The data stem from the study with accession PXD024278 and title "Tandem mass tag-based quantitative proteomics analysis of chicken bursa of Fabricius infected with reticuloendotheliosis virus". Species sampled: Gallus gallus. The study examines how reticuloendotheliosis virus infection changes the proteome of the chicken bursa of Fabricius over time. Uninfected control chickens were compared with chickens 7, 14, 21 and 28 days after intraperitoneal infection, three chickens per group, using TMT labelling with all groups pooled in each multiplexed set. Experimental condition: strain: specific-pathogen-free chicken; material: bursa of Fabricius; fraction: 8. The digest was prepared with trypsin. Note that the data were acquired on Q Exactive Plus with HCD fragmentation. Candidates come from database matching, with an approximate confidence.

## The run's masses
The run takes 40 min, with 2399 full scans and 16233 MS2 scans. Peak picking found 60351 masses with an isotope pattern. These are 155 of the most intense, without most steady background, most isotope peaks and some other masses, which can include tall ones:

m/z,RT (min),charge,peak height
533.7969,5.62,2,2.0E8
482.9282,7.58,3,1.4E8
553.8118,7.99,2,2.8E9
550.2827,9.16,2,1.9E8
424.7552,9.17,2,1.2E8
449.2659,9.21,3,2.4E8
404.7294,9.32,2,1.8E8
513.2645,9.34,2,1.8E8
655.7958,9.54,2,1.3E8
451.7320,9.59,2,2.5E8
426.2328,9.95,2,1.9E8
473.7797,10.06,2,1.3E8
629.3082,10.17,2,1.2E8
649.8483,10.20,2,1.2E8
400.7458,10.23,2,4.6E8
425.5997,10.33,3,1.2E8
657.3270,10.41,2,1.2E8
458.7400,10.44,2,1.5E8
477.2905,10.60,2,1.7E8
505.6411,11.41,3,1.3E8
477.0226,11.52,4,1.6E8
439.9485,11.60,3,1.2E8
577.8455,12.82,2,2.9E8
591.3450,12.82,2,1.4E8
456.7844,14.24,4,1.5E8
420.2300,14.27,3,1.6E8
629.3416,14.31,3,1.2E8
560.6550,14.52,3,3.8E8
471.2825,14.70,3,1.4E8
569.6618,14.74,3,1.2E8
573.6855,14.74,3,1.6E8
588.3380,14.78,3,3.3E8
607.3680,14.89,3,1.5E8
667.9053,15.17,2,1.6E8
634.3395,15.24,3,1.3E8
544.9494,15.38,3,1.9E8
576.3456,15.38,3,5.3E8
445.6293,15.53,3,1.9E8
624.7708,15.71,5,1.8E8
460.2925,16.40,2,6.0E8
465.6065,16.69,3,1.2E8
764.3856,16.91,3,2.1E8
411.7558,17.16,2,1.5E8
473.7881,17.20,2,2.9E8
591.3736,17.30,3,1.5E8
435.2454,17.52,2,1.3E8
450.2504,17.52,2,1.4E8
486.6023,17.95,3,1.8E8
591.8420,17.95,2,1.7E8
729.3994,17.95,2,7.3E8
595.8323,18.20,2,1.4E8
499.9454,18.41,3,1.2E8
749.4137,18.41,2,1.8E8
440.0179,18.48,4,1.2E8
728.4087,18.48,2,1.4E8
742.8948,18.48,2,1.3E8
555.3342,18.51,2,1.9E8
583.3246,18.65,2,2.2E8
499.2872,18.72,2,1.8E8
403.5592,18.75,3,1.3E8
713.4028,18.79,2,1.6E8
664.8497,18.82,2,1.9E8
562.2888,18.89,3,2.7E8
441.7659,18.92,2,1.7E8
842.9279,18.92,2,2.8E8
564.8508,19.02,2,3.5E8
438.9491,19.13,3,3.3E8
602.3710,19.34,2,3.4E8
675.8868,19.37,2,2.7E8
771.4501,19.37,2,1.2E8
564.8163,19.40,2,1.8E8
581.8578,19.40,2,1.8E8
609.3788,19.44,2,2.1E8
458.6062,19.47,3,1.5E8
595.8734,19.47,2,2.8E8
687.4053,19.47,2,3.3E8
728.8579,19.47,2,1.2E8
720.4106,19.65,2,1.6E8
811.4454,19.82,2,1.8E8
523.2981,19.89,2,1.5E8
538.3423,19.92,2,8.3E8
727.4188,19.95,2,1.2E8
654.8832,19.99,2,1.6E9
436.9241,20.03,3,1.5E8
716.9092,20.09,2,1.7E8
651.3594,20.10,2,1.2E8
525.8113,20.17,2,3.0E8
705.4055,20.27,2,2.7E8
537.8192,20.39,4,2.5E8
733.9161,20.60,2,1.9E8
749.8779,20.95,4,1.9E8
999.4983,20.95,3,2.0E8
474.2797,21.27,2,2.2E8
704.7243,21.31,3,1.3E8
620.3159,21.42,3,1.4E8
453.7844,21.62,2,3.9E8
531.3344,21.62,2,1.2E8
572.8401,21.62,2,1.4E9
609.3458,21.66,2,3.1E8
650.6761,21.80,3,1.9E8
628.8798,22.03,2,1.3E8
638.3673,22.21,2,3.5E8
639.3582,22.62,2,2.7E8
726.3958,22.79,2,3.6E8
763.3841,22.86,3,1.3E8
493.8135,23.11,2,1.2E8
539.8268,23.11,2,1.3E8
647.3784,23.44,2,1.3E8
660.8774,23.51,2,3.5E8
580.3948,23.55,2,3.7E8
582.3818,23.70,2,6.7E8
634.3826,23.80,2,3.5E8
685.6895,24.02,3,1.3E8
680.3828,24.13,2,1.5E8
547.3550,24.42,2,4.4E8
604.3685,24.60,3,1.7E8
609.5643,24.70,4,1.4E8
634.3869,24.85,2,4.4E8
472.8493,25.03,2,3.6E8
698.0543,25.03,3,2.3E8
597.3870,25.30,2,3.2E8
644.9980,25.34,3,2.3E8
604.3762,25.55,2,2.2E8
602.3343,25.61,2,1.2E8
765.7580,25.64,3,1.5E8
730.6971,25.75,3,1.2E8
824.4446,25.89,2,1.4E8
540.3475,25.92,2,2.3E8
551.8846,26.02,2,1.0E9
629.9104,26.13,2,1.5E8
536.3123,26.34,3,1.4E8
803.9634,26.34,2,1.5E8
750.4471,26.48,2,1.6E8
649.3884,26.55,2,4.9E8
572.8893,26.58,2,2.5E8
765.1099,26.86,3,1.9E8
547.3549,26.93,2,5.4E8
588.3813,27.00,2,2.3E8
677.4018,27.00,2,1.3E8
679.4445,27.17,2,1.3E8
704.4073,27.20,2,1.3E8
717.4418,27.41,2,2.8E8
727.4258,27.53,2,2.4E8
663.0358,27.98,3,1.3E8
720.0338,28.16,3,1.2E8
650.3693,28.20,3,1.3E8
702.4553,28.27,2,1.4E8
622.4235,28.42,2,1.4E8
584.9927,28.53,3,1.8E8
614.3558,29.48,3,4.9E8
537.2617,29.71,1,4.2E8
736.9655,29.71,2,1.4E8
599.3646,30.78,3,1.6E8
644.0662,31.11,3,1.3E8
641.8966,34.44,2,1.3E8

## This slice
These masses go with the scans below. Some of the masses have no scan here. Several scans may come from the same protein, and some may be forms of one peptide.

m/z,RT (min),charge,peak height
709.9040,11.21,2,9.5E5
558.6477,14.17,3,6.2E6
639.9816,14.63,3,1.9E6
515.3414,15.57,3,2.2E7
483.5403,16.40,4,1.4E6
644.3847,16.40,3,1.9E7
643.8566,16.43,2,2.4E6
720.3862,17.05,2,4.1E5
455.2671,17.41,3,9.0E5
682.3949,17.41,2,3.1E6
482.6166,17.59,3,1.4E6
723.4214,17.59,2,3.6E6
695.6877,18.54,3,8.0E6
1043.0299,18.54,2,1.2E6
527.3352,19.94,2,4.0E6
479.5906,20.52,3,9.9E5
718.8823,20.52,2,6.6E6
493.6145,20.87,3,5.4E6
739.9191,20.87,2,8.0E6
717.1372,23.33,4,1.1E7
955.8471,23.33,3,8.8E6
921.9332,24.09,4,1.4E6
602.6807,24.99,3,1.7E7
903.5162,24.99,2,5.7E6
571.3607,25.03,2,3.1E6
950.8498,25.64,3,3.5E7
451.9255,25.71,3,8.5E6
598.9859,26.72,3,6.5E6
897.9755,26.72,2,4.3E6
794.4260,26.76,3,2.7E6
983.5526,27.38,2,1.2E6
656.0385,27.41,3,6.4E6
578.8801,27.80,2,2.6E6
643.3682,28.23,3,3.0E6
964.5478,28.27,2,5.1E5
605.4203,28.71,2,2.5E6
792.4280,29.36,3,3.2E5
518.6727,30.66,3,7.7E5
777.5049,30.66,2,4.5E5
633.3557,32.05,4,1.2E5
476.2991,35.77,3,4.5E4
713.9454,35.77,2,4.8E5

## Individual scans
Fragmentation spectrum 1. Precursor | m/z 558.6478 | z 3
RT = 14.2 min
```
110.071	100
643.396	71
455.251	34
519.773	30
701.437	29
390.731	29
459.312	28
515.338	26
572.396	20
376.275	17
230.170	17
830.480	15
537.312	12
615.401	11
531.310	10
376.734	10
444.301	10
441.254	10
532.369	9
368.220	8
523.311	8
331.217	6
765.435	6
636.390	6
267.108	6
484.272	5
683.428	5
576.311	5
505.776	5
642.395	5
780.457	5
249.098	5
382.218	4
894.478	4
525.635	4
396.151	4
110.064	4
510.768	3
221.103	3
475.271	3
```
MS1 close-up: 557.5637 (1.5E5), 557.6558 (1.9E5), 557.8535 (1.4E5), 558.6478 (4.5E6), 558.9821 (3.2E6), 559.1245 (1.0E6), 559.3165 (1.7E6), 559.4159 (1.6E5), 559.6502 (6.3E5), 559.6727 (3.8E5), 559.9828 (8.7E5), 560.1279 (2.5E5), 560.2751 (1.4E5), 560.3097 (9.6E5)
Putative peptide: (tmt)-TIAQHEELM(ox)K(tmt)
Probability correct: 99%
Runners-up: none close
Ions assigned: {"110.07": "imm. H", "230.17": "intact tag", "249.10": "int. HE-H2O", "267.11": "int. HE", "331.22": "b1", "376.28": "y1", "382.22": "b5-NH3 2+", "390.73": "b5 2+", "396.15": "int. HEE", "444.30": "b2", "455.25": "b6 2+", "459.31": "y2-CH4SO", "510.77": "b7-H2O 2+", "515.34": "b3", "519.77": "b7 2+", "523.31": "y2", "537.31": "precursor-CH4SO 3+", "572.40": "y3-CH4SO", "576.31": "b8 2+", "615.40": "a4", "636.39": "y3", "643.40": "b4", "701.44": "y4-CH4SO", "765.44": "y4", "780.46": "b5", "830.48": "y5-CH4SO", "894.48": "y5"}

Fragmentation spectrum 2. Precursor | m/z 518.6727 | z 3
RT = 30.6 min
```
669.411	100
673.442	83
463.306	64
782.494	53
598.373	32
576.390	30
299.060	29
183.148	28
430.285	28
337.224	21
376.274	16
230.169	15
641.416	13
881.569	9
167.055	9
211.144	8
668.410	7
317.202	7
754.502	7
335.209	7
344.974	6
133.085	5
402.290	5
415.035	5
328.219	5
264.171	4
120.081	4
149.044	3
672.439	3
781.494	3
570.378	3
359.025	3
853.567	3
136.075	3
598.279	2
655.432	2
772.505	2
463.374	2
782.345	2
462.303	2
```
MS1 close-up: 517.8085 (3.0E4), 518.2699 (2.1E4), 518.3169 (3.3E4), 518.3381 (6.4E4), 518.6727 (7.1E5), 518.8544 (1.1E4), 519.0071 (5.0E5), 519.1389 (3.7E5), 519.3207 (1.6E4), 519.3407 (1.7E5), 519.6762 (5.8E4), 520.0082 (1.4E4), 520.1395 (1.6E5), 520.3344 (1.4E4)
Putative peptide: (tmt)-SLPAALVPLSK(tmt)
Probability correct: 99%
Runners-up: none close
Ions assigned: {"183.15": "int. LP-CO", "211.14": "int. LP", "230.17": "intact tag", "317.20": "b1", "328.22": "y4-H2O 2+", "337.22": "y4 2+", "376.27": "y1", "402.29": "a2", "430.29": "b2", "463.31": "y2", "570.38": "a4", "576.39": "y3", "598.37": "b4", "641.42": "a5", "655.43": "y4-H2O", "669.41": "b5", "673.44": "y4", "754.50": "y5-H2O", "772.51": "y5", "782.49": "b6", "853.57": "a7", "881.57": "b7"}

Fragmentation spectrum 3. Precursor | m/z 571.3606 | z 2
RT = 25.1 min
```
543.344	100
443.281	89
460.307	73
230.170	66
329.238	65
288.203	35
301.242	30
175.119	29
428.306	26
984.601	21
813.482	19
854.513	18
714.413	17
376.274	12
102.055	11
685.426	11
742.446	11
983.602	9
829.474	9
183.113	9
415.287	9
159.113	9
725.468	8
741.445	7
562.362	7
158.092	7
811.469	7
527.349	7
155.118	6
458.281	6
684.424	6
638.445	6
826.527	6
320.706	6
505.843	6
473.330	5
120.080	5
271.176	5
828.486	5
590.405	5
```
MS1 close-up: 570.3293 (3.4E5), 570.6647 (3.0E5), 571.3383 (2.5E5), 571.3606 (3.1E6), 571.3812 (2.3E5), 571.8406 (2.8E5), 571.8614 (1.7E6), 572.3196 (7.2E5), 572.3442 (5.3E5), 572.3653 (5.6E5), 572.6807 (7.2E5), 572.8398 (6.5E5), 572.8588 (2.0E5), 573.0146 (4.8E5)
Putative peptide: (tmt)-VVPLSELR
Probability correct: 90%
Runners-up: none close
Ions assigned: {"102.06": "imm. E", "158.09": "y1-NH3", "175.12": "y1", "230.17": "intact tag", "271.18": "y2-NH3", "288.20": "y2", "301.24": "a1", "329.24": "b1", "428.31": "b2", "638.45": "b4", "714.41": "y6", "725.47": "b5", "813.48": "y7", "826.53": "a6", "854.51": "b6"}

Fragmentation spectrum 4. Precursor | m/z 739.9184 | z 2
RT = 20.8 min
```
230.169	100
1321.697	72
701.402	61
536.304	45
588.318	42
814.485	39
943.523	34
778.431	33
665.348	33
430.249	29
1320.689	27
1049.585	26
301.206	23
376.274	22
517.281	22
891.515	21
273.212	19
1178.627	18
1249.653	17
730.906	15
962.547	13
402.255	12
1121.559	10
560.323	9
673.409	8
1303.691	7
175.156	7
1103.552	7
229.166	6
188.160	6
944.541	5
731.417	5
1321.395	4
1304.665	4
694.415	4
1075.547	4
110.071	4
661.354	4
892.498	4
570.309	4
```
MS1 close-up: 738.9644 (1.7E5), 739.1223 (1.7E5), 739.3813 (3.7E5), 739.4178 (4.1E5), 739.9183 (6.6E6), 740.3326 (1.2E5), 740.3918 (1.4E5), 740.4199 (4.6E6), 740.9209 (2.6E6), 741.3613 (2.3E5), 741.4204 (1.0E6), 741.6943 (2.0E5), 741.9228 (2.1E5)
Putative peptide: (tmt)-AESALLEC(cam)K(tmt)
Probability correct: 99%
Runners-up: none close
Ions assigned: {"230.17": "intact tag", "273.21": "a1", "301.21": "b1", "376.27": "y1", "402.26": "a2", "430.25": "b2", "517.28": "b3", "536.30": "y2", "560.32": "a4", "570.31": "b4-H2O", "588.32": "b4", "665.35": "y3", "673.41": "a5", "701.40": "b5", "730.91": "precursor-H2O 2+", "778.43": "y4", "814.49": "b6", "891.52": "y5", "943.52": "b7", "944.54": "y6-H2O", "962.55": "y6", "1049.59": "y7", "1103.55": "b8", "1178.63": "y8"}

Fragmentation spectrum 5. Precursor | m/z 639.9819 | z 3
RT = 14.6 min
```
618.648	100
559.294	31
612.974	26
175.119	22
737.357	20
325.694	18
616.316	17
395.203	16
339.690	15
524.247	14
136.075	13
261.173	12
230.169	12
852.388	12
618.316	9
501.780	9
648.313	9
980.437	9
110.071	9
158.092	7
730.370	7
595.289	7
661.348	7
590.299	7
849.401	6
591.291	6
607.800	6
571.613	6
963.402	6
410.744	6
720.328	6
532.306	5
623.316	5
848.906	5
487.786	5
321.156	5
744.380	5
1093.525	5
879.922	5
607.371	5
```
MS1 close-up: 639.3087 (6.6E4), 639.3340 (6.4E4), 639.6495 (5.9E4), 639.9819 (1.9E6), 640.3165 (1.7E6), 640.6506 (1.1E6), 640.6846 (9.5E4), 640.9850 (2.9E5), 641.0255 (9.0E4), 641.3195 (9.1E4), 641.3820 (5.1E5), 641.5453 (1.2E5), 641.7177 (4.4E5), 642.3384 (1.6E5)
Putative peptide: (tmt)-RYEM(ox)LQDNVEGYR
Probability correct: 99%
Runners-up: none close
Ions assigned: {"136.08": "imm. Y", "158.09": "y1-NH3", "175.12": "y1", "230.17": "intact tag", "321.16": "y2-NH3", "339.69": "b3 2+", "395.20": "y3", "524.25": "y4", "532.31": "b2-NH3", "591.29": "b7 2+", "618.65": "precursor-CH4SO 3+", "623.32": "y5", "648.31": "b8 2+", "661.35": "b3-NH3", "720.33": "y6-NH3", "737.36": "y6", "852.39": "y7", "963.40": "y8-NH3", "980.44": "y8", "1093.53": "y9"}

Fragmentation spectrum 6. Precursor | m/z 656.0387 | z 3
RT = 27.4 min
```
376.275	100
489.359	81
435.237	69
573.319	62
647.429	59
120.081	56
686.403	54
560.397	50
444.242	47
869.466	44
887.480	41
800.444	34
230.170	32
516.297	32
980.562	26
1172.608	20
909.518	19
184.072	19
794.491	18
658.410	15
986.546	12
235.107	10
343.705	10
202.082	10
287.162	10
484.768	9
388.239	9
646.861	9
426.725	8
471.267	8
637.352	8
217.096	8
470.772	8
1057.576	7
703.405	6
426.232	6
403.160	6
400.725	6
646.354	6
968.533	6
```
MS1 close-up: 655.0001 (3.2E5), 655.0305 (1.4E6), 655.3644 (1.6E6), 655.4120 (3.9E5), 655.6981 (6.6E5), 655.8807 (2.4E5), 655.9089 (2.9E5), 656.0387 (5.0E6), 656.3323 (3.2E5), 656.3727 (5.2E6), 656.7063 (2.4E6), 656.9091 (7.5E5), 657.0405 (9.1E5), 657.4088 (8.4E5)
Putative peptide: (tmt)-SAQGLNSVADFSAIK(tmt)
Probability correct: 99%
Runners-up: none close
Ions assigned: {"120.08": "imm. F", "184.07": "int. NS-H2O", "202.08": "int. NS", "217.10": "int. FS-H2O", "230.17": "intact tag", "235.11": "int. FS", "376.28": "y1", "388.24": "b2", "489.36": "y2", "516.30": "b3", "560.40": "y3", "573.32": "b4", "647.43": "y4", "658.41": "a5", "686.40": "b5", "794.49": "y5", "800.44": "b6", "869.47": "b7-H2O", "887.48": "b7", "909.52": "y6", "968.53": "b8-H2O", "980.56": "y7", "986.55": "b8", "1057.58": "b9", "1172.61": "b10"}

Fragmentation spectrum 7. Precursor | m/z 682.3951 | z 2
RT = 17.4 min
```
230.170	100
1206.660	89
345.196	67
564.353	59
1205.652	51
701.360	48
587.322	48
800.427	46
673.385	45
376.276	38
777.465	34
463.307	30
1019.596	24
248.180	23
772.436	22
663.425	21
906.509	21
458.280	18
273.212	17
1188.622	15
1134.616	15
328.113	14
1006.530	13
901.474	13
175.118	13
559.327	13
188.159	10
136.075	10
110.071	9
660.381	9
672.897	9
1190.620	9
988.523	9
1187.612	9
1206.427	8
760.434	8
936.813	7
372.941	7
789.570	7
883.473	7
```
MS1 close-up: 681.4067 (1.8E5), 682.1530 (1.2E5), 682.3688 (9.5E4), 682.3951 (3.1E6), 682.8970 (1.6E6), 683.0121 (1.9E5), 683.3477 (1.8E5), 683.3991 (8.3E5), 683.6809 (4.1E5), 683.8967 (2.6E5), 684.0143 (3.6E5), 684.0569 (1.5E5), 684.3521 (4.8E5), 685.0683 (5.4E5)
Putative peptide: (tmt)-DLENVTSK(tmt)
Probability correct: 99%
Runners-up: none close
Ions assigned: {"230.17": "intact tag", "345.20": "b1", "376.28": "y1", "458.28": "b2", "463.31": "y2", "559.33": "a3", "564.35": "y3", "587.32": "b3", "663.43": "y4", "673.39": "precursor-H2O 2+", "701.36": "b4", "760.43": "y5-NH3", "772.44": "a5", "777.47": "y5", "800.43": "b5", "883.47": "b6-H2O", "901.47": "b6", "906.51": "y6", "988.52": "b7", "1019.60": "y7"}

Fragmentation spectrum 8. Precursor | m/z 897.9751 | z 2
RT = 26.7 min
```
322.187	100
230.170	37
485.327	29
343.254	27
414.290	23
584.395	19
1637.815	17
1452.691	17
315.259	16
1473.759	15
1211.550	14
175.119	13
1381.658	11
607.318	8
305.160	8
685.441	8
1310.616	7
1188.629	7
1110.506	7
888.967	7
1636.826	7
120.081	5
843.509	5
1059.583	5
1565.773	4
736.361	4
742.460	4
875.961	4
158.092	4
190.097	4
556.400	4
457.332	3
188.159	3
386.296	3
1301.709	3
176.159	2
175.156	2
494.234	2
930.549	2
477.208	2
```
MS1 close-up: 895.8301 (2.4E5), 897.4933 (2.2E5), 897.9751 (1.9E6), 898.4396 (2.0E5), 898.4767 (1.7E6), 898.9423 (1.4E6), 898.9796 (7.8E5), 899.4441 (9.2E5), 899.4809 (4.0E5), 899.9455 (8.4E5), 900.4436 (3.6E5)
Putative peptide: (tmt)-LAAVTGTSEELGDFR
Probability correct: 99%
Runners-up: none close
Ions assigned: {"120.08": "imm. F", "158.09": "y1-NH3", "175.12": "y1", "230.17": "intact tag", "305.16": "y2-NH3", "315.26": "a1", "322.19": "y2", "343.25": "b1", "386.30": "a2", "414.29": "b2", "457.33": "a3", "477.21": "y4-NH3", "485.33": "b3", "494.23": "y4", "556.40": "a4", "584.40": "b4", "607.32": "y5", "685.44": "b5", "736.36": "y6", "742.46": "b6", "843.51": "b7", "888.97": "precursor-H2O 2+", "930.55": "b8", "1059.58": "b9", "1110.51": "y10", "1188.63": "b10", "1211.55": "y11", "1301.71": "b11", "1310.62": "y12", "1381.66": "y13", "1452.69": "y14", "1473.76": "b13"}

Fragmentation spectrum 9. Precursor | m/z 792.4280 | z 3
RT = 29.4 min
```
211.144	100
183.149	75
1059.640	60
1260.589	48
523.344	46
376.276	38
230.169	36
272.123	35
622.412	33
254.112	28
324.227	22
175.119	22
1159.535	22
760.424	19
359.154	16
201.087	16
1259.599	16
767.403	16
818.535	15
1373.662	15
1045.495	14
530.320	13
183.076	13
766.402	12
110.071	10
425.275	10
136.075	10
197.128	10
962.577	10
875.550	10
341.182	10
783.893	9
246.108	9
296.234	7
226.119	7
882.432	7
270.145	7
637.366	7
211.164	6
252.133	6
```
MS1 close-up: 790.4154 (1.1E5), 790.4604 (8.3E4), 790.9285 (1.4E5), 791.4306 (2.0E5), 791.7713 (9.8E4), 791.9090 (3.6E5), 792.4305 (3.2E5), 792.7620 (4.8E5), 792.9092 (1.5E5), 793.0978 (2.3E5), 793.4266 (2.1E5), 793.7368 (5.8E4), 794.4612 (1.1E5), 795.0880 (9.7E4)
Putative peptide: (ac)-ASASPTAATSQSTLPSGPVVFK(tmt)
Probability correct: 90%
Runners-up: none close
Ions assigned: {"183.08": "b2-H2O", "201.09": "b2", "230.17": "intact tag", "246.11": "int. SAS", "252.13": "int. PTA-H2O", "254.11": "b3-H2O", "270.15": "int. PTA", "272.12": "b3", "341.18": "int. PTAA", "359.15": "b4", "376.28": "y1", "523.34": "y2", "530.32": "y8 2+", "622.41": "y3", "818.54": "y5", "875.55": "y6", "962.58": "y7", "1059.64": "y8"}

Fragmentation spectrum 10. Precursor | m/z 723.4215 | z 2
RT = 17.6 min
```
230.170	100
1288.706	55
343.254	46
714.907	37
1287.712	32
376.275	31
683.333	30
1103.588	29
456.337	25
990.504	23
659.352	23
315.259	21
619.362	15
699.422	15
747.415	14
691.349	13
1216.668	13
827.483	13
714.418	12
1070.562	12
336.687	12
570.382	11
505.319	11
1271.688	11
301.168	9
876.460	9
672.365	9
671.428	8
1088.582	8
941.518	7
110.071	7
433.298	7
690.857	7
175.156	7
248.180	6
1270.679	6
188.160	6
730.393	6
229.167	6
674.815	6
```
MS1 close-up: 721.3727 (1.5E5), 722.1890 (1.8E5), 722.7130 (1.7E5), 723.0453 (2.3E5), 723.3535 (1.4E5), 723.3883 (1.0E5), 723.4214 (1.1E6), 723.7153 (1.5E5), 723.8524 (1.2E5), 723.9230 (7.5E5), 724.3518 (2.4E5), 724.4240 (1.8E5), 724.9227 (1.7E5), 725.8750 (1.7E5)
Putative peptide: (tmt)-LLNEQNEK(tmt)
Probability correct: 99%
Runners-up: none close
Ions assigned: {"230.17": "intact tag", "315.26": "a1", "343.25": "b1", "376.28": "y1", "456.34": "b2", "505.32": "y2", "570.38": "b3", "619.36": "y3", "671.43": "a4", "699.42": "b4", "714.42": "precursor-H2O 2+", "714.91": "precursor-NH3 2+", "730.39": "y4-NH3", "747.42": "y4", "827.48": "b5", "876.46": "y5", "941.52": "b6", "990.50": "y6", "1070.56": "b7", "1103.59": "y7"}

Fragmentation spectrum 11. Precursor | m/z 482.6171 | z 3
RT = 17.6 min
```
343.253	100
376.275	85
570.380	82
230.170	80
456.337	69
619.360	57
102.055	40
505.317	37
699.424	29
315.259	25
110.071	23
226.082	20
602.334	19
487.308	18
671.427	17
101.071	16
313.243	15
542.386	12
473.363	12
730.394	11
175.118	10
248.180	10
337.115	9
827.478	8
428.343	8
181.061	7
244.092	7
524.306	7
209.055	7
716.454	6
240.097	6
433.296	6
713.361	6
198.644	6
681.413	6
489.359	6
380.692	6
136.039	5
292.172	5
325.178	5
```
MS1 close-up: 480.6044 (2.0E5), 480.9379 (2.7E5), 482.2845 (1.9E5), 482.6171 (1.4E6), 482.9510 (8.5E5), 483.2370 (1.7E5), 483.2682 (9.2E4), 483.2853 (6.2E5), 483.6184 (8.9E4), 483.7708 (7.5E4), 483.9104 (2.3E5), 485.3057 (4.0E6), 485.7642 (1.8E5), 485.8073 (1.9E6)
Same neutral mass as scan 10, in a different charge state and at about the same time. Shared peaks include that scan's b1, b2, b3, b4, b5, y1, y2 and y3.
Putative peptide: (tmt)-LLNEQNEK(tmt)
Probability correct: 99%
Runners-up: none close
Ions assigned: {"101.07": "imm. Q", "102.06": "imm. E", "226.08": "int. NE-H2O", "230.17": "intact tag", "244.09": "int. NE", "315.26": "a1", "343.25": "b1", "376.28": "y1", "428.34": "a2", "456.34": "b2", "487.31": "y2-H2O", "505.32": "y2", "542.39": "a3", "570.38": "b3", "602.33": "y3-NH3", "619.36": "y3", "671.43": "a4", "681.41": "b4-H2O", "699.42": "b4", "730.39": "y4-NH3", "827.48": "b5"}

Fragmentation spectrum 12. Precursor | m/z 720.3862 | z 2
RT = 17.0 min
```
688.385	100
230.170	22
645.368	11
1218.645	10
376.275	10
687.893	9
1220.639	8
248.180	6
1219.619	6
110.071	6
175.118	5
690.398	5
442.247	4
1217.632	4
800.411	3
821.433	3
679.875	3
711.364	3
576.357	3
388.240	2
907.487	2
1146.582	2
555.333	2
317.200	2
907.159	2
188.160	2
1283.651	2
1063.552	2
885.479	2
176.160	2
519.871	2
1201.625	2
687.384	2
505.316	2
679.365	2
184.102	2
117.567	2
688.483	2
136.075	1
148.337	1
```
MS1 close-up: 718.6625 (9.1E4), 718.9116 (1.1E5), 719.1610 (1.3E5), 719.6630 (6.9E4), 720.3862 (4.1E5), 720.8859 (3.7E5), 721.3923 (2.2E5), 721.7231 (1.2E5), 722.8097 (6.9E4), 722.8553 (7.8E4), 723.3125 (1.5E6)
Putative peptide: (tmt)-M(ox)ELMNAEK(tmt)
Probability correct: 90%
Runners-up: none close
Ions assigned: {"230.17": "intact tag", "376.28": "y1", "442.25": "b2-CH4SO", "505.32": "y2", "555.33": "b3-CH4SO", "576.36": "y3", "688.39": "precursor-CH4SO 2+", "690.40": "y4", "800.41": "b5-CH4SO", "821.43": "y5", "1063.55": "y7"}

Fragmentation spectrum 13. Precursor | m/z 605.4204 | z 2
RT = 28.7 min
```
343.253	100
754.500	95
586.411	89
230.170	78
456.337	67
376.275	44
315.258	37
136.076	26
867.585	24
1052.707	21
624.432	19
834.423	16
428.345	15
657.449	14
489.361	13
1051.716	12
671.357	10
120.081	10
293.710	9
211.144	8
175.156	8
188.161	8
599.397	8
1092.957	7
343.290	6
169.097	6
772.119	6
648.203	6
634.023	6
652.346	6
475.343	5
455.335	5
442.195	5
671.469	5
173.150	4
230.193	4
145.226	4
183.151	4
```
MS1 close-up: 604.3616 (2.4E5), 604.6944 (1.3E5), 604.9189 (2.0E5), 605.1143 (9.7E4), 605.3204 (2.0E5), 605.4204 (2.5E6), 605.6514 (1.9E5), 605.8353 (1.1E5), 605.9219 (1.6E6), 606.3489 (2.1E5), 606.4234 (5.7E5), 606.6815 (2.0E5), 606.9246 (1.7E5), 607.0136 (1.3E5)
Putative peptide: (tmt)-ILPAPLK(tmt)
Probability correct: 75%
Runners-up: (tmt)-LLPAPLK(tmt) 20%
Leucine and isoleucine cannot be told apart here.
Ions assigned (best match): {"169.10": "int. PA", "211.14": "int. LP", "230.17": "intact tag", "315.26": "a1", "343.25": "b1", "376.28": "y1", "428.35": "a2", "456.34": "b2", "489.36": "y2", "586.41": "y3", "624.43": "b4", "657.45": "y4", "754.50": "y5", "867.59": "y6"}

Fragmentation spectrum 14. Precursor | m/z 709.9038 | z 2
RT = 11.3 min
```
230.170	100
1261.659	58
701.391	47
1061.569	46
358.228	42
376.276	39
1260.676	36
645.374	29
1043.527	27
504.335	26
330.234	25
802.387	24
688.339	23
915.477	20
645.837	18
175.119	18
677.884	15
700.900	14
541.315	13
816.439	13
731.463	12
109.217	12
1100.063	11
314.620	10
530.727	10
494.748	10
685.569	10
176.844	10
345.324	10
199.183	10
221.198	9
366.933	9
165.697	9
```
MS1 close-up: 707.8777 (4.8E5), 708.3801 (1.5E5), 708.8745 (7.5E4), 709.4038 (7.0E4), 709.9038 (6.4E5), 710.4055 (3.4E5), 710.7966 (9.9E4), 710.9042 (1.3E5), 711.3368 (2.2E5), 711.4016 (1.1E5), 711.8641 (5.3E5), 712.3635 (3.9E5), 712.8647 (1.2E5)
Putative peptide: (tmt)-QSNENLQK(tmt)
Probability correct: 70%
Runners-up: none close
Ions assigned: {"230.17": "intact tag", "330.23": "a1", "358.23": "b1", "376.28": "y1", "504.34": "y2", "688.34": "b4", "700.90": "precursor-H2O 2+", "701.39": "precursor-NH3 2+", "731.46": "y4", "802.39": "b5", "915.48": "b6", "1043.53": "b7", "1061.57": "y7"}

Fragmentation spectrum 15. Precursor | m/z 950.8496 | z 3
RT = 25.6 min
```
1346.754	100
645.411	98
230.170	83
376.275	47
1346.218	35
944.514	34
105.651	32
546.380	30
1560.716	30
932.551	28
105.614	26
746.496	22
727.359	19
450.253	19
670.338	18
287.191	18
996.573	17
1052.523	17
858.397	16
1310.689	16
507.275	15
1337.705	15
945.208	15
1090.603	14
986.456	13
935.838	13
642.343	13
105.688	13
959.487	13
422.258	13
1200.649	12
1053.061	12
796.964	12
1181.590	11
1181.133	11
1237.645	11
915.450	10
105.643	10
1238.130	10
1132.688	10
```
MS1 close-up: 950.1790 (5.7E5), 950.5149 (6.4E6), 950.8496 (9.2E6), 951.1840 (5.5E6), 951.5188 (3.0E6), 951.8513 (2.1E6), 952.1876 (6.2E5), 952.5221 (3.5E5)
Putative peptide: (tmt)-GYGYGMGAGTLSTDK(tmt)GESLGIK(tmt) via the M+1 peak
Probability correct: 99%
Runners-up: none close
Ions assigned: {"230.17": "intact tag", "287.19": "b1", "376.28": "y1", "422.26": "a2", "450.25": "b2", "507.28": "b3", "546.38": "y3", "642.34": "a4", "645.41": "y8 2+", "670.34": "b4", "727.36": "b5", "746.50": "y5", "796.96": "y11 2+", "858.40": "b6", "932.55": "y7", "944.51": "precursor-H2O 3+", "959.49": "b15 2+", "986.46": "b8", "996.57": "y16 2+", "1052.52": "b17 2+", "1090.60": "y18 2+", "1200.65": "y20 2+", "1560.72": "b14"}

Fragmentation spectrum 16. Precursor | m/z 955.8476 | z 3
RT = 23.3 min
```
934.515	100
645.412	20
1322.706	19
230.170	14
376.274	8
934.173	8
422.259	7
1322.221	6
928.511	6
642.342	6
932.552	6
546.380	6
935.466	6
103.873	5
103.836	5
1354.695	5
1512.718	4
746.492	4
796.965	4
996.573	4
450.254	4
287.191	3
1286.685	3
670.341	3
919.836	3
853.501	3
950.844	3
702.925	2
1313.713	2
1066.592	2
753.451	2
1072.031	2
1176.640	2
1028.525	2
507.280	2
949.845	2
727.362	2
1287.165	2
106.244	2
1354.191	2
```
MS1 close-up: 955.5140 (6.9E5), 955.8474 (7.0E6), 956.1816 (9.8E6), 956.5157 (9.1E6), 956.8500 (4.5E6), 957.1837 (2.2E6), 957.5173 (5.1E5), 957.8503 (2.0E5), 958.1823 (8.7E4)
Putative peptide: (tmt)-GYGYGM(ox)GAGTLSTDK(tmt)GESLGIK(tmt)
Probability correct: 99%
Runners-up: none close
Ions assigned: {"230.17": "intact tag", "287.19": "b1", "376.27": "y1", "422.26": "a2", "450.25": "b2", "507.28": "b3", "546.38": "y3", "642.34": "a4", "645.41": "y8 2+", "670.34": "b4", "702.93": "y9 2+", "727.36": "b5", "746.49": "y5", "753.45": "y10 2+", "796.97": "y11 2+", "853.50": "y12 2+", "932.55": "y7", "934.52": "precursor-CH4SO 3+", "949.85": "precursor-H2O 3+", "996.57": "y16 2+", "1512.72": "b14-CH4SO"}

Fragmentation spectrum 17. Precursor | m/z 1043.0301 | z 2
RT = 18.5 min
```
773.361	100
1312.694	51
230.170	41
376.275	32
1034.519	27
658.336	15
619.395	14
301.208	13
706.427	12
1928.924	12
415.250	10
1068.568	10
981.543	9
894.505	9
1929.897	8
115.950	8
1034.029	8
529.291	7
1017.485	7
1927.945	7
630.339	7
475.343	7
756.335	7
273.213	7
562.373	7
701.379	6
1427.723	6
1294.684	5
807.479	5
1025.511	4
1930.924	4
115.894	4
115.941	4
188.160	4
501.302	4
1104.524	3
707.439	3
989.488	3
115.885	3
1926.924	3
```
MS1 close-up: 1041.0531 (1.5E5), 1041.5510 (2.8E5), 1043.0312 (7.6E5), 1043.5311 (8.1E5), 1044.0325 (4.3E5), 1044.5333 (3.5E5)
Putative peptide: (tmt)-ANNEDPFSSSTSGSVK(tmt)
Probability correct: 99%
Runners-up: none close
Ions assigned: {"230.17": "intact tag", "273.21": "a1", "301.21": "b1", "376.28": "y1", "415.25": "b2", "475.34": "y2", "501.30": "a3", "529.29": "b3", "562.37": "y3", "619.40": "y4", "630.34": "a4", "658.34": "b4", "706.43": "y5", "756.34": "b5-NH3", "773.36": "b5", "807.48": "y6", "894.51": "y7", "981.54": "y8", "989.49": "a7", "1017.49": "b7", "1034.03": "precursor-H2O 2+", "1034.52": "precursor-NH3 2+", "1068.57": "y9", "1104.52": "b8", "1294.68": "y11-H2O", "1312.69": "y11", "1427.72": "y12"}

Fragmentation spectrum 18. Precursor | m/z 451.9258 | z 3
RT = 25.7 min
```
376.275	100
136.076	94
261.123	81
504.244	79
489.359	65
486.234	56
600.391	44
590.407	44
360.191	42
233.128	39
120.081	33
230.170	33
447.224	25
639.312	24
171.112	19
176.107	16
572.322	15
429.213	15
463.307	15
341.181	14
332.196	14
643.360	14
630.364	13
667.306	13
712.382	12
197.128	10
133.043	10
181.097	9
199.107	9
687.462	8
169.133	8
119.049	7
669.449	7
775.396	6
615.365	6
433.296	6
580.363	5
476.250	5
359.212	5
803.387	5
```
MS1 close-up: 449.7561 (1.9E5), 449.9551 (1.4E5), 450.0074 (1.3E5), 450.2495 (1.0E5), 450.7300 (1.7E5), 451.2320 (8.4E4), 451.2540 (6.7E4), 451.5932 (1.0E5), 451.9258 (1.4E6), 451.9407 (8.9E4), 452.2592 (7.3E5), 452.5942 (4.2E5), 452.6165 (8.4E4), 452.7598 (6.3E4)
Putative peptide: no reliable match

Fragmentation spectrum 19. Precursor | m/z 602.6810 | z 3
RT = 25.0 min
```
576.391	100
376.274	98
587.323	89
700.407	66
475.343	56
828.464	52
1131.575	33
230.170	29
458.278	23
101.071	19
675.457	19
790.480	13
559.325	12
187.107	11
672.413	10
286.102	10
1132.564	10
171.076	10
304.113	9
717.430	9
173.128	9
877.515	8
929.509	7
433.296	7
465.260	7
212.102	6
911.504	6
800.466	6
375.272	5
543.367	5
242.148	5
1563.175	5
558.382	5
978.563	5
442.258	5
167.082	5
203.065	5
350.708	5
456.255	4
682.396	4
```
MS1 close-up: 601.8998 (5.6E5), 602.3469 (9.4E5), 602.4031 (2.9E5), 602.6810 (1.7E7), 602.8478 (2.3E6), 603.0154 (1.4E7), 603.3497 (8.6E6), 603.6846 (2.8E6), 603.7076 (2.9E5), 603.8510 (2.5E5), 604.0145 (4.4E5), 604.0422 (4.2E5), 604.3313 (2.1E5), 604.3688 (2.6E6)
Putative peptide: (tmt)-LDELQTSDVTVK(tmt)
Probability correct: 99%
Runners-up: none close
Ions assigned: {"101.07": "imm. Q", "203.07": "int. SD", "230.17": "intact tag", "242.15": "int. LQ", "286.10": "int. TSD-H2O", "304.11": "int. TSD", "376.27": "y1", "458.28": "b2", "475.34": "y2", "558.38": "y3-H2O", "559.33": "a3", "576.39": "y3", "587.32": "b3", "672.41": "a4", "675.46": "y4", "682.40": "b4-H2O", "700.41": "b4", "790.48": "y5", "800.47": "a5", "828.46": "b5", "877.52": "y6", "911.50": "b6-H2O", "929.51": "b6", "978.56": "y7", "1131.58": "b8"}

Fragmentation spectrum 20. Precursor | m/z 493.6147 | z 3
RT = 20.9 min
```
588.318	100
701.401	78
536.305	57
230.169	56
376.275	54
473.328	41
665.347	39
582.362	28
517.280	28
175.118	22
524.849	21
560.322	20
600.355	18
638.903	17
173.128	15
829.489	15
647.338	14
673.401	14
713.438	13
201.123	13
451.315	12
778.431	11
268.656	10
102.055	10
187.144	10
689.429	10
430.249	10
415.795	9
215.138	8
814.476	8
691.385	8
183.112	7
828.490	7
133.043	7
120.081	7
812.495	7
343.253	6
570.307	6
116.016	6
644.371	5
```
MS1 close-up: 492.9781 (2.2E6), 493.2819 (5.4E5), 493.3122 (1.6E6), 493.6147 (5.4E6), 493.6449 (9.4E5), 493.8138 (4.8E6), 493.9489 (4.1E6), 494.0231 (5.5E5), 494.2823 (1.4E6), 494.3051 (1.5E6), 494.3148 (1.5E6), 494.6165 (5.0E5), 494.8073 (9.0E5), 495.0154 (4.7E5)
Same neutral mass as scan 4, in a different charge state and at about the same time. Shared peaks include that scan's b2, b3, b4, b5, y1, y2, y3 and y4.
Putative peptide: (tmt)-AESALLEC(cam)K(tmt)
Probability correct: 99%
Runners-up: none close
Ions assigned: {"102.06": "imm. E", "133.04": "imm. C(cam)", "230.17": "intact tag", "268.66": "y2 2+", "376.28": "y1", "430.25": "b2", "517.28": "b3", "536.31": "y2", "560.32": "a4", "570.31": "b4-H2O", "588.32": "b4", "647.34": "y3-H2O", "665.35": "y3", "701.40": "b5", "778.43": "y4"}

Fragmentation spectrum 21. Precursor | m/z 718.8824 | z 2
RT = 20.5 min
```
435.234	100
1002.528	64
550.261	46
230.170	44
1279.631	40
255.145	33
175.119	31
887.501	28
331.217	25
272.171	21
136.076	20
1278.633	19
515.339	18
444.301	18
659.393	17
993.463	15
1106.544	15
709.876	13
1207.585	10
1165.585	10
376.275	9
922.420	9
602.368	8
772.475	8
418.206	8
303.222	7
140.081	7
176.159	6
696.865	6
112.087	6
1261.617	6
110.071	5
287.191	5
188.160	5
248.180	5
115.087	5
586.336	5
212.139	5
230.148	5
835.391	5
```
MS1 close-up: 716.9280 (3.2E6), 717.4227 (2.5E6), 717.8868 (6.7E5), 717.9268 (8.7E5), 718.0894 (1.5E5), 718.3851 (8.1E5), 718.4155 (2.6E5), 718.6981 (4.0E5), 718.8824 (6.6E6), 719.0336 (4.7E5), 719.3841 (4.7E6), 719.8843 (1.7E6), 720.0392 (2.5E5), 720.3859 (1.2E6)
Putative peptide: (tmt)-TLASGLDDYPR
Probability correct: 99%
Runners-up: none close
Ions assigned: {"112.09": "imm. R-NH3", "136.08": "imm. Y", "175.12": "y1", "230.17": "intact tag", "255.15": "y2-NH3", "272.17": "y2", "303.22": "a1", "331.22": "b1", "435.23": "y3", "444.30": "b2", "515.34": "b3", "550.26": "y4", "602.37": "b4", "659.39": "b5", "709.88": "precursor-H2O 2+", "772.48": "b6", "835.39": "y7", "887.50": "b7", "922.42": "y8", "993.46": "y9", "1002.53": "b8", "1106.54": "y10", "1165.59": "b9"}

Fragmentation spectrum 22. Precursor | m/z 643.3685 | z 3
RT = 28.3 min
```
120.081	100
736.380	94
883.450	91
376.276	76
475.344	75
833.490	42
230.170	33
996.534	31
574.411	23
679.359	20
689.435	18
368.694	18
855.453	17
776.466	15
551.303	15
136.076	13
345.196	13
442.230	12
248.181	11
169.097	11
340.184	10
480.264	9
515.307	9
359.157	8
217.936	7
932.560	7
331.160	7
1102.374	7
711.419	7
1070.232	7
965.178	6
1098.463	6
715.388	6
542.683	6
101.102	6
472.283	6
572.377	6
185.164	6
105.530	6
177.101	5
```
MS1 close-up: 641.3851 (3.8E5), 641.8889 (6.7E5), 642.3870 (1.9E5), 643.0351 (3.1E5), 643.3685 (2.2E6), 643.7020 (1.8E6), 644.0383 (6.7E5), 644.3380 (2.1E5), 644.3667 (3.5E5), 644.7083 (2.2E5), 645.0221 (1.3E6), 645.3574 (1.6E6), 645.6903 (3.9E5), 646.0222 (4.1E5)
Putative peptide: (tmt)-SYAQGFLVGSDVVK(tmt)
Probability correct: 99%
Runners-up: none close
Ions assigned: {"120.08": "imm. F", "136.08": "imm. Y", "230.17": "intact tag", "359.16": "int. VGSD", "376.28": "y1", "475.34": "y2", "480.26": "b2", "551.30": "b3", "574.41": "y3", "679.36": "b4", "689.44": "y4", "736.38": "b5", "776.47": "y5", "833.49": "y6", "855.45": "a6", "883.45": "b6", "932.56": "y7", "996.53": "b7"}

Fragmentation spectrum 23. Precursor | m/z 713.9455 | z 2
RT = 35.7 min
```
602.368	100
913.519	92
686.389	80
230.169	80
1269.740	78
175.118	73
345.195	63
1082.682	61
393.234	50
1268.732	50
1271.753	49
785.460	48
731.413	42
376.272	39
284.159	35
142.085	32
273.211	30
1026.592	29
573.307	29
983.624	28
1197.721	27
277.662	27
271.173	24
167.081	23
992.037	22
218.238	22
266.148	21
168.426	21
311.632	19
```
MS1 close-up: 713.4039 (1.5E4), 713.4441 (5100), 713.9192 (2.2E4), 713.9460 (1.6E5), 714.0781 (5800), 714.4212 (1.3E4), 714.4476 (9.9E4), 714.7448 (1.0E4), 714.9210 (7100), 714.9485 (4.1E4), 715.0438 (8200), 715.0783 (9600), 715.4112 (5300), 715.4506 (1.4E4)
Putative peptide: (tmt)-DVELVQLLLR
Probability correct: 99%
Runners-up: none close
Ions assigned: {"175.12": "y1", "230.17": "intact tag", "271.17": "y2-NH3", "345.20": "b1", "573.31": "b3", "686.39": "b4", "785.46": "b5", "913.52": "b6", "983.62": "y8", "1026.59": "b7", "1082.68": "y9"}

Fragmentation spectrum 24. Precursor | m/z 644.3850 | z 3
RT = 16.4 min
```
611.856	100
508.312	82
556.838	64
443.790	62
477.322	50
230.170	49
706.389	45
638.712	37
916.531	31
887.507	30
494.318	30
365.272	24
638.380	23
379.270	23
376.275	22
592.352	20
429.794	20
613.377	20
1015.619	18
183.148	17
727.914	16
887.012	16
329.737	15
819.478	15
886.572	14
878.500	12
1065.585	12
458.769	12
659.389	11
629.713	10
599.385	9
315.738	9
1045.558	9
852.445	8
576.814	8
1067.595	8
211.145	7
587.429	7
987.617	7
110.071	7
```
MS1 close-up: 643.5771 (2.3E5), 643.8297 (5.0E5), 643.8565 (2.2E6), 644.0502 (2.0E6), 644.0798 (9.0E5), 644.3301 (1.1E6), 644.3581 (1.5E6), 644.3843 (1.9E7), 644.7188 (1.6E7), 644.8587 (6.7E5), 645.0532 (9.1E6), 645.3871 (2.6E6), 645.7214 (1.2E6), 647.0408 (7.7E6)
Putative peptide: (tmt)-K(tmt)AVEEPLNDTK(tmt)
Probability correct: 99%
Runners-up: none close
Ions assigned: {"183.15": "int. PL-CO", "211.15": "int. PL", "230.17": "intact tag", "329.74": "b2 2+", "376.28": "y1", "379.27": "b3 2+", "443.79": "b4 2+", "458.77": "y6 2+", "477.32": "y2", "508.31": "b5 2+", "556.84": "b6 2+", "587.43": "b1", "592.35": "y3", "613.38": "b7 2+", "638.38": "precursor-H2O 3+", "638.71": "precursor-NH3 3+", "706.39": "y4", "727.91": "b9 2+", "819.48": "y5", "886.57": "b4", "916.53": "y6", "987.62": "a5", "1015.62": "b5", "1045.56": "y7"}

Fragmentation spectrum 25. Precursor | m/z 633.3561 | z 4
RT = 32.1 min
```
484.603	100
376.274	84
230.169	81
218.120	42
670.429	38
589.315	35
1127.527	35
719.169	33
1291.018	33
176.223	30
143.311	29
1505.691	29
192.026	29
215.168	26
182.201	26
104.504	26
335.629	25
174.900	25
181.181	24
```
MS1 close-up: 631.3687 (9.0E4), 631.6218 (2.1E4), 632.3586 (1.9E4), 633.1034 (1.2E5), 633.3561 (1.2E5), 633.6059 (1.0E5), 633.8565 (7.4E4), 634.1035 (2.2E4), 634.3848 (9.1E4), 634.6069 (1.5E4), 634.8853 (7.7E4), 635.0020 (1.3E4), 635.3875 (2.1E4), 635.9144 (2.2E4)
Putative peptide: unknown

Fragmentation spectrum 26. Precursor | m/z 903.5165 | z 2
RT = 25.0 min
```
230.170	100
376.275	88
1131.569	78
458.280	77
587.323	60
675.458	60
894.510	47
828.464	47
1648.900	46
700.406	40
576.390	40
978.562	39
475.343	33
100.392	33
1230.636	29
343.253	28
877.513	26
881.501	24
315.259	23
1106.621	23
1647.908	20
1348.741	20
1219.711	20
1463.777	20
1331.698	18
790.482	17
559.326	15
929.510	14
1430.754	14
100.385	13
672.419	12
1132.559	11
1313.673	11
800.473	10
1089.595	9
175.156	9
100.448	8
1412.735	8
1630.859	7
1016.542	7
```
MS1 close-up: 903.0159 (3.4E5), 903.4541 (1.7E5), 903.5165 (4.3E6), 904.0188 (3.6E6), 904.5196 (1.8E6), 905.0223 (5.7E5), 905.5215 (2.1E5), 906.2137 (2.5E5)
Same neutral mass as scan 19, at another charge and at about the same time. The peaks in common include scan 19's b8, y1, y2, y3, y4, y5, y6 and y7.
Putative peptide: (tmt)-LDELQTSDVTVK(tmt)
Probability correct: 99%
Runners-up: none close
Ions assigned: {"230.17": "intact tag", "315.26": "a1", "343.25": "b1", "376.28": "y1", "458.28": "b2", "475.34": "y2", "559.33": "a3", "576.39": "y3", "587.32": "b3", "675.46": "y4", "700.41": "b4", "790.48": "y5", "800.47": "a5", "828.46": "b5", "877.51": "y6", "894.51": "precursor-H2O 2+", "929.51": "b6", "978.56": "y7", "1016.54": "b7", "1089.60": "y8-NH3", "1106.62": "y8", "1131.57": "b8", "1219.71": "y9", "1230.64": "b9", "1313.67": "b10-H2O", "1348.74": "y10", "1412.74": "b11-H2O", "1430.75": "b11", "1463.78": "y11"}

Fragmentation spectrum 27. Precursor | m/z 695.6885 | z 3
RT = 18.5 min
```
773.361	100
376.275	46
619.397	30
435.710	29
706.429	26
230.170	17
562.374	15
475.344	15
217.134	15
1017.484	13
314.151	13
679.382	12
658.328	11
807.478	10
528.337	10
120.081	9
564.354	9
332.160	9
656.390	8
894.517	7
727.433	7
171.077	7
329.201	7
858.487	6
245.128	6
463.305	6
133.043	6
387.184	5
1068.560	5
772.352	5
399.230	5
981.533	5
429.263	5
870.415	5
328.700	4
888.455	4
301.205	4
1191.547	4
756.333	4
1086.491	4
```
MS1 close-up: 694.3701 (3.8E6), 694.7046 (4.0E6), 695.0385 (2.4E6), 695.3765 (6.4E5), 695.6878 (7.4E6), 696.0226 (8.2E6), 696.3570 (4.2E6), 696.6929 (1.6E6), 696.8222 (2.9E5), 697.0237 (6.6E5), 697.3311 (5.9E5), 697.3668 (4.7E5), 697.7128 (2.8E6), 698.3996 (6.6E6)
The same neutral mass as scan 17, in a different charge state and at about the same time. Recurring here: that scan's y1, y2, y3, y4, y5, y6, y7 and y8.
Putative peptide: (tmt)-ANNEDPFSSSTSGSVK(tmt)
Probability correct: 99%
Runners-up: none close
Ions assigned: {"120.08": "imm. F", "217.13": "int. PF-CO", "230.17": "intact tag", "245.13": "int. PF", "301.21": "b1", "314.15": "int. PFS-H2O", "332.16": "int. PFS", "376.28": "y1", "475.34": "y2", "562.37": "y3", "619.40": "y4", "706.43": "y5", "756.33": "b5-NH3", "773.36": "b5", "807.48": "y6", "870.42": "b6", "894.52": "y7", "981.53": "y8", "1017.48": "b7", "1191.55": "b9"}

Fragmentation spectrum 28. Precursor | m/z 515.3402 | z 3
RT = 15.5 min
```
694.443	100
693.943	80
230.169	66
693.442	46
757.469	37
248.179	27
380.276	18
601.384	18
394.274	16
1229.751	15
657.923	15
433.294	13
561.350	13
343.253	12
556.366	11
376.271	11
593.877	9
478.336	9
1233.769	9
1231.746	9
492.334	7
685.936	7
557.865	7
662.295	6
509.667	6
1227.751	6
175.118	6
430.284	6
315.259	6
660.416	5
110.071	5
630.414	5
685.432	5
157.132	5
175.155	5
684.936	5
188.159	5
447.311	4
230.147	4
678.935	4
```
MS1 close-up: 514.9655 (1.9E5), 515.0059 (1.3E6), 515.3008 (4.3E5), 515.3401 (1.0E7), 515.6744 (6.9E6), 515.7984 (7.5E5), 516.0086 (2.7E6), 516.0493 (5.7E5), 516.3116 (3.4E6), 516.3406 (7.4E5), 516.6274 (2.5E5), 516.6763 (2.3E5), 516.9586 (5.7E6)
Putative peptide: (tmt)-LSK(tmt)PVQGK(tmt)
Probability correct: 90%
Runners-up: none close
Ions assigned: {"230.17": "intact tag", "315.26": "a1", "343.25": "b1", "376.27": "y1", "394.27": "b3 2+", "430.28": "b2", "433.29": "y2", "492.33": "b5 2+", "509.67": "precursor-NH3 3+", "556.37": "b6 2+", "557.87": "y6 2+", "561.35": "y3", "601.38": "y7 2+", "660.42": "y4", "757.47": "y5"}

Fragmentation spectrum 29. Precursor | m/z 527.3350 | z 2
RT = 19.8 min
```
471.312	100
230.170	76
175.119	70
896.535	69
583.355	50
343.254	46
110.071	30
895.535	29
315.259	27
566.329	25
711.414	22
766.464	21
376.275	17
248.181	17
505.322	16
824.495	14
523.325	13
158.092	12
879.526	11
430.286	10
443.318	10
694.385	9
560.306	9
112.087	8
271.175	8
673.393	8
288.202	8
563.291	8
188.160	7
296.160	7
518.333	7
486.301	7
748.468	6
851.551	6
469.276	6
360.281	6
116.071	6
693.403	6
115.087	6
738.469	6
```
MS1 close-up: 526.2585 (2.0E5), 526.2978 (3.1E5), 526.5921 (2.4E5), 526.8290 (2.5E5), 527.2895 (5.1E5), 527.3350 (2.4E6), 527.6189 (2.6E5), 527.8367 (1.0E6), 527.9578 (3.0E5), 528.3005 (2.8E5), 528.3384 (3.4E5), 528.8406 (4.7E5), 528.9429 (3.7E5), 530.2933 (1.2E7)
Putative peptide: (tmt)-LQPPTLR
Probability correct: 85%
Runners-up: none close
Ions assigned: {"112.09": "imm. R-NH3", "158.09": "y1-NH3", "175.12": "y1", "230.17": "intact tag", "271.18": "y2-NH3", "288.20": "y2", "296.16": "int. PPT", "315.26": "a1", "343.25": "b1", "443.32": "a2", "469.28": "y4-NH3", "471.31": "b2", "486.30": "y4", "518.33": "precursor-H2O 2+", "566.33": "y5-NH3", "583.36": "y5", "693.40": "y6-H2O", "694.39": "y6-NH3", "711.41": "y6", "738.47": "a5", "766.46": "b5"}

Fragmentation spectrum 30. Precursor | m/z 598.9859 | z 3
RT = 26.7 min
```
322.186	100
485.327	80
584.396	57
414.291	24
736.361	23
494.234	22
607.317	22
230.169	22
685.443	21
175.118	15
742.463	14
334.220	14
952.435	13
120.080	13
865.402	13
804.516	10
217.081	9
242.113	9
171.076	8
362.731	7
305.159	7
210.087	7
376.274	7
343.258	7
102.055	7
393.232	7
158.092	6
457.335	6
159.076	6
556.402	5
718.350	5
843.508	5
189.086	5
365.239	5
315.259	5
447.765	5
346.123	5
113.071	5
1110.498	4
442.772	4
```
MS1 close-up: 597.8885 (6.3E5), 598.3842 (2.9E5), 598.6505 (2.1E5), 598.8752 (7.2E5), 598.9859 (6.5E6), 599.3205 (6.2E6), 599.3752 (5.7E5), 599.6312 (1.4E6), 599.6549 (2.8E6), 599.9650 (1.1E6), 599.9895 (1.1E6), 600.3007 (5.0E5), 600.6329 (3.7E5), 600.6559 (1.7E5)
The same neutral mass as scan 8, in a different charge state and at about the same time. The peaks in common include that scan's b6, b7, y1, y2, y4, y5, y6 and y10.
Putative peptide: (tmt)-LAAVTGTSEELGDFR
Probability correct: 99%
Runners-up: none close
Ions assigned: {"102.06": "imm. E", "120.08": "imm. F", "158.09": "y1-NH3", "159.08": "int. TG", "171.08": "int. TS-H2O", "175.12": "y1", "189.09": "int. TS", "217.08": "int. SE", "230.17": "intact tag", "305.16": "y2-NH3", "315.26": "a1", "322.19": "y2", "346.12": "int. SEE", "414.29": "b2", "457.34": "a3", "485.33": "b3", "494.23": "y4", "556.40": "a4", "584.40": "b4", "607.32": "y5", "685.44": "b5", "718.35": "y6-H2O", "736.36": "y6", "742.46": "b6", "843.51": "b7", "865.40": "y7", "952.44": "y8", "1110.50": "y10"}

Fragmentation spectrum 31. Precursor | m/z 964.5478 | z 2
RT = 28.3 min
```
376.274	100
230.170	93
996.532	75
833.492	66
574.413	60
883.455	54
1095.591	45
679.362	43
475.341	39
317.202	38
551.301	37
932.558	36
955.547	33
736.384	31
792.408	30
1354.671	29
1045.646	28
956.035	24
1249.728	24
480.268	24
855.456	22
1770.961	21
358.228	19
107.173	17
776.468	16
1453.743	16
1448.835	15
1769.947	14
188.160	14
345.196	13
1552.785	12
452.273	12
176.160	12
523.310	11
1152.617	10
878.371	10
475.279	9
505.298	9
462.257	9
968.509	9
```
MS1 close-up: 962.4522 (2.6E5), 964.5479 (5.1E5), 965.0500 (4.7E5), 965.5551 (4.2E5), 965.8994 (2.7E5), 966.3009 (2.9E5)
Same neutral mass as scan 22, at another charge and at about the same time. Recurring here: scan 22's b6, b7, y1, y2, y3, y5, y6 and y7.
Putative peptide: (tmt)-SYAQGFLVGSDVVK(tmt)
Probability correct: 99%
Runners-up: none close
Ions assigned: {"230.17": "intact tag", "317.20": "b1", "376.27": "y1", "452.27": "a2", "462.26": "b2-H2O", "475.34": "y2", "480.27": "b2", "523.31": "a3", "551.30": "b3", "574.41": "y3", "679.36": "b4", "736.38": "b5", "776.47": "y5", "833.49": "y6", "855.46": "a6", "883.46": "b6", "932.56": "y7", "955.55": "precursor-H2O 2+", "956.04": "precursor-NH3 2+", "996.53": "b7", "1045.65": "y8", "1095.59": "b8", "1152.62": "b9", "1249.73": "y10", "1354.67": "b11", "1448.84": "y12", "1453.74": "b12"}

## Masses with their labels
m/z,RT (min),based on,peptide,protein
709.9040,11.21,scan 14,(tmt)-QSNENLQK(tmt) (uncertain),"TPR, if the peptide is right"
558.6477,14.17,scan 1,(tmt)-TIAQHEELM(ox)K(tmt),TPR
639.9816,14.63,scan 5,(tmt)-RYEM(ox)LQDNVEGYR,TPR
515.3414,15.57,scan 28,(tmt)-LSK(tmt)PVQGK(tmt),TPR
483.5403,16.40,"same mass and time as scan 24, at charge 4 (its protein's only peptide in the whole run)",(tmt)-K(tmt)AVEEPLNDTK(tmt),CD47 (rests on one peptide)
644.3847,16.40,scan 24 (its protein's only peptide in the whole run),(tmt)-K(tmt)AVEEPLNDTK(tmt),CD47 (rests on one peptide)
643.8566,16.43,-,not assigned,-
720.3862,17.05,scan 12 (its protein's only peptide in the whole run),(tmt)-M(ox)ELMNAEK(tmt),UTP6 (rests on one peptide)
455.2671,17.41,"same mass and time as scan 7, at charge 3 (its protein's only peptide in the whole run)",(tmt)-DLENVTSK(tmt),SSH1 (rests on one peptide)
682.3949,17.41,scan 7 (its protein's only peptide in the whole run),(tmt)-DLENVTSK(tmt),SSH1 (rests on one peptide)
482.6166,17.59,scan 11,(tmt)-LLNEQNEK(tmt),TPR
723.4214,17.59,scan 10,(tmt)-LLNEQNEK(tmt),TPR
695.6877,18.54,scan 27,(tmt)-ANNEDPFSSSTSGSVK(tmt),EPS15
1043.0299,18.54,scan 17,(tmt)-ANNEDPFSSSTSGSVK(tmt),EPS15
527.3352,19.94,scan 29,(tmt)-LQPPTLR,TPR
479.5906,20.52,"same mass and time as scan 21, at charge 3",(tmt)-TLASGLDDYPR,MOGS
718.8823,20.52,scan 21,(tmt)-TLASGLDDYPR,MOGS
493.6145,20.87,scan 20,(tmt)-AESALLEC(cam)K(tmt),TPR
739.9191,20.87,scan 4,(tmt)-AESALLEC(cam)K(tmt),TPR
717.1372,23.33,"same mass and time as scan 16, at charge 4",(tmt)-GYGYGM(ox)GAGTLSTDK(tmt)GESLGIK(tmt),CSRP1
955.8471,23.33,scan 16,(tmt)-GYGYGM(ox)GAGTLSTDK(tmt)GESLGIK(tmt),CSRP1
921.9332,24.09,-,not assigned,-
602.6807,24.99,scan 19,(tmt)-LDELQTSDVTVK(tmt),TPR
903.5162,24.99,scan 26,(tmt)-LDELQTSDVTVK(tmt),TPR
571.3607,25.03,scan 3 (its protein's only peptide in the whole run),(tmt)-VVPLSELR,ALG1 (rests on one peptide)
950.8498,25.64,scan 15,(tmt)-GYGYGMGAGTLSTDK(tmt)GESLGIK(tmt) via the M+1 peak,CSRP1
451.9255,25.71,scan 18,not assigned,-
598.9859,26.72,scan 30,(tmt)-LAAVTGTSEELGDFR,MOGS
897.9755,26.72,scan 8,(tmt)-LAAVTGTSEELGDFR,MOGS
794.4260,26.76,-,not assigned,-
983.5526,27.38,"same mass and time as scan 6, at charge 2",(tmt)-SAQGLNSVADFSAIK(tmt),EPS15
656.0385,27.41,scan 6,(tmt)-SAQGLNSVADFSAIK(tmt),EPS15
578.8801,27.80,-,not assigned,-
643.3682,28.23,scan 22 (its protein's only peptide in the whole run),(tmt)-SYAQGFLVGSDVVK(tmt),GPC1 (rests on one peptide)
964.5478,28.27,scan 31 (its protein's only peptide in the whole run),(tmt)-SYAQGFLVGSDVVK(tmt),GPC1 (rests on one peptide)
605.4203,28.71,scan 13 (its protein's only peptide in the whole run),(tmt)-ILPAPLK(tmt) (I or L uncertain),INTS9 (rests on one peptide)
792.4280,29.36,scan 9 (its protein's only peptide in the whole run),(ac)-ASASPTAATSQSTLPSGPVVFK(tmt),MALL (rests on one peptide)
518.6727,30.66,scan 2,(tmt)-SLPAALVPLSK(tmt),EPS15
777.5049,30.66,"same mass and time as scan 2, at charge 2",(tmt)-SLPAALVPLSK(tmt),EPS15
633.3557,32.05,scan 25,not assigned,-
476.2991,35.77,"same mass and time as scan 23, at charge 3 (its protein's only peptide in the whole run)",(tmt)-DVELVQLLLR,NFKBIB (rests on one peptide)
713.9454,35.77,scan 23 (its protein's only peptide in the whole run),(tmt)-DVELVQLLLR,NFKBIB (rests on one peptide)

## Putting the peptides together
- Scans 1, 4, 5, 10, 11, 19, 20, 26, 28 and 29: 7 peptides of Nucleoprotein TPR (TPR, A0A8V0ZIK0). These scans cover residues 103-110, 252-263, 780-787, 812-824, 1209-1217, 1344-1353 and 2418-2424 of its 2454 residues. Scan 14 may belong here too.
- Scans 2, 6, 17 and 27: 3 peptides of Epidermal growth factor receptor pathway substrate 15 (EPS15, A0A8V0ZYI9). These scans cover residues 202-212, 355-369 and 759-774 of its 937 residues.
- Scans 8, 21 and 30: 2 peptides of Mannosyl-oligosaccharide glucosidase (MOGS, A0A8V0XKB2). These scans cover residues 219-233 and 553-563 of its 820 residues.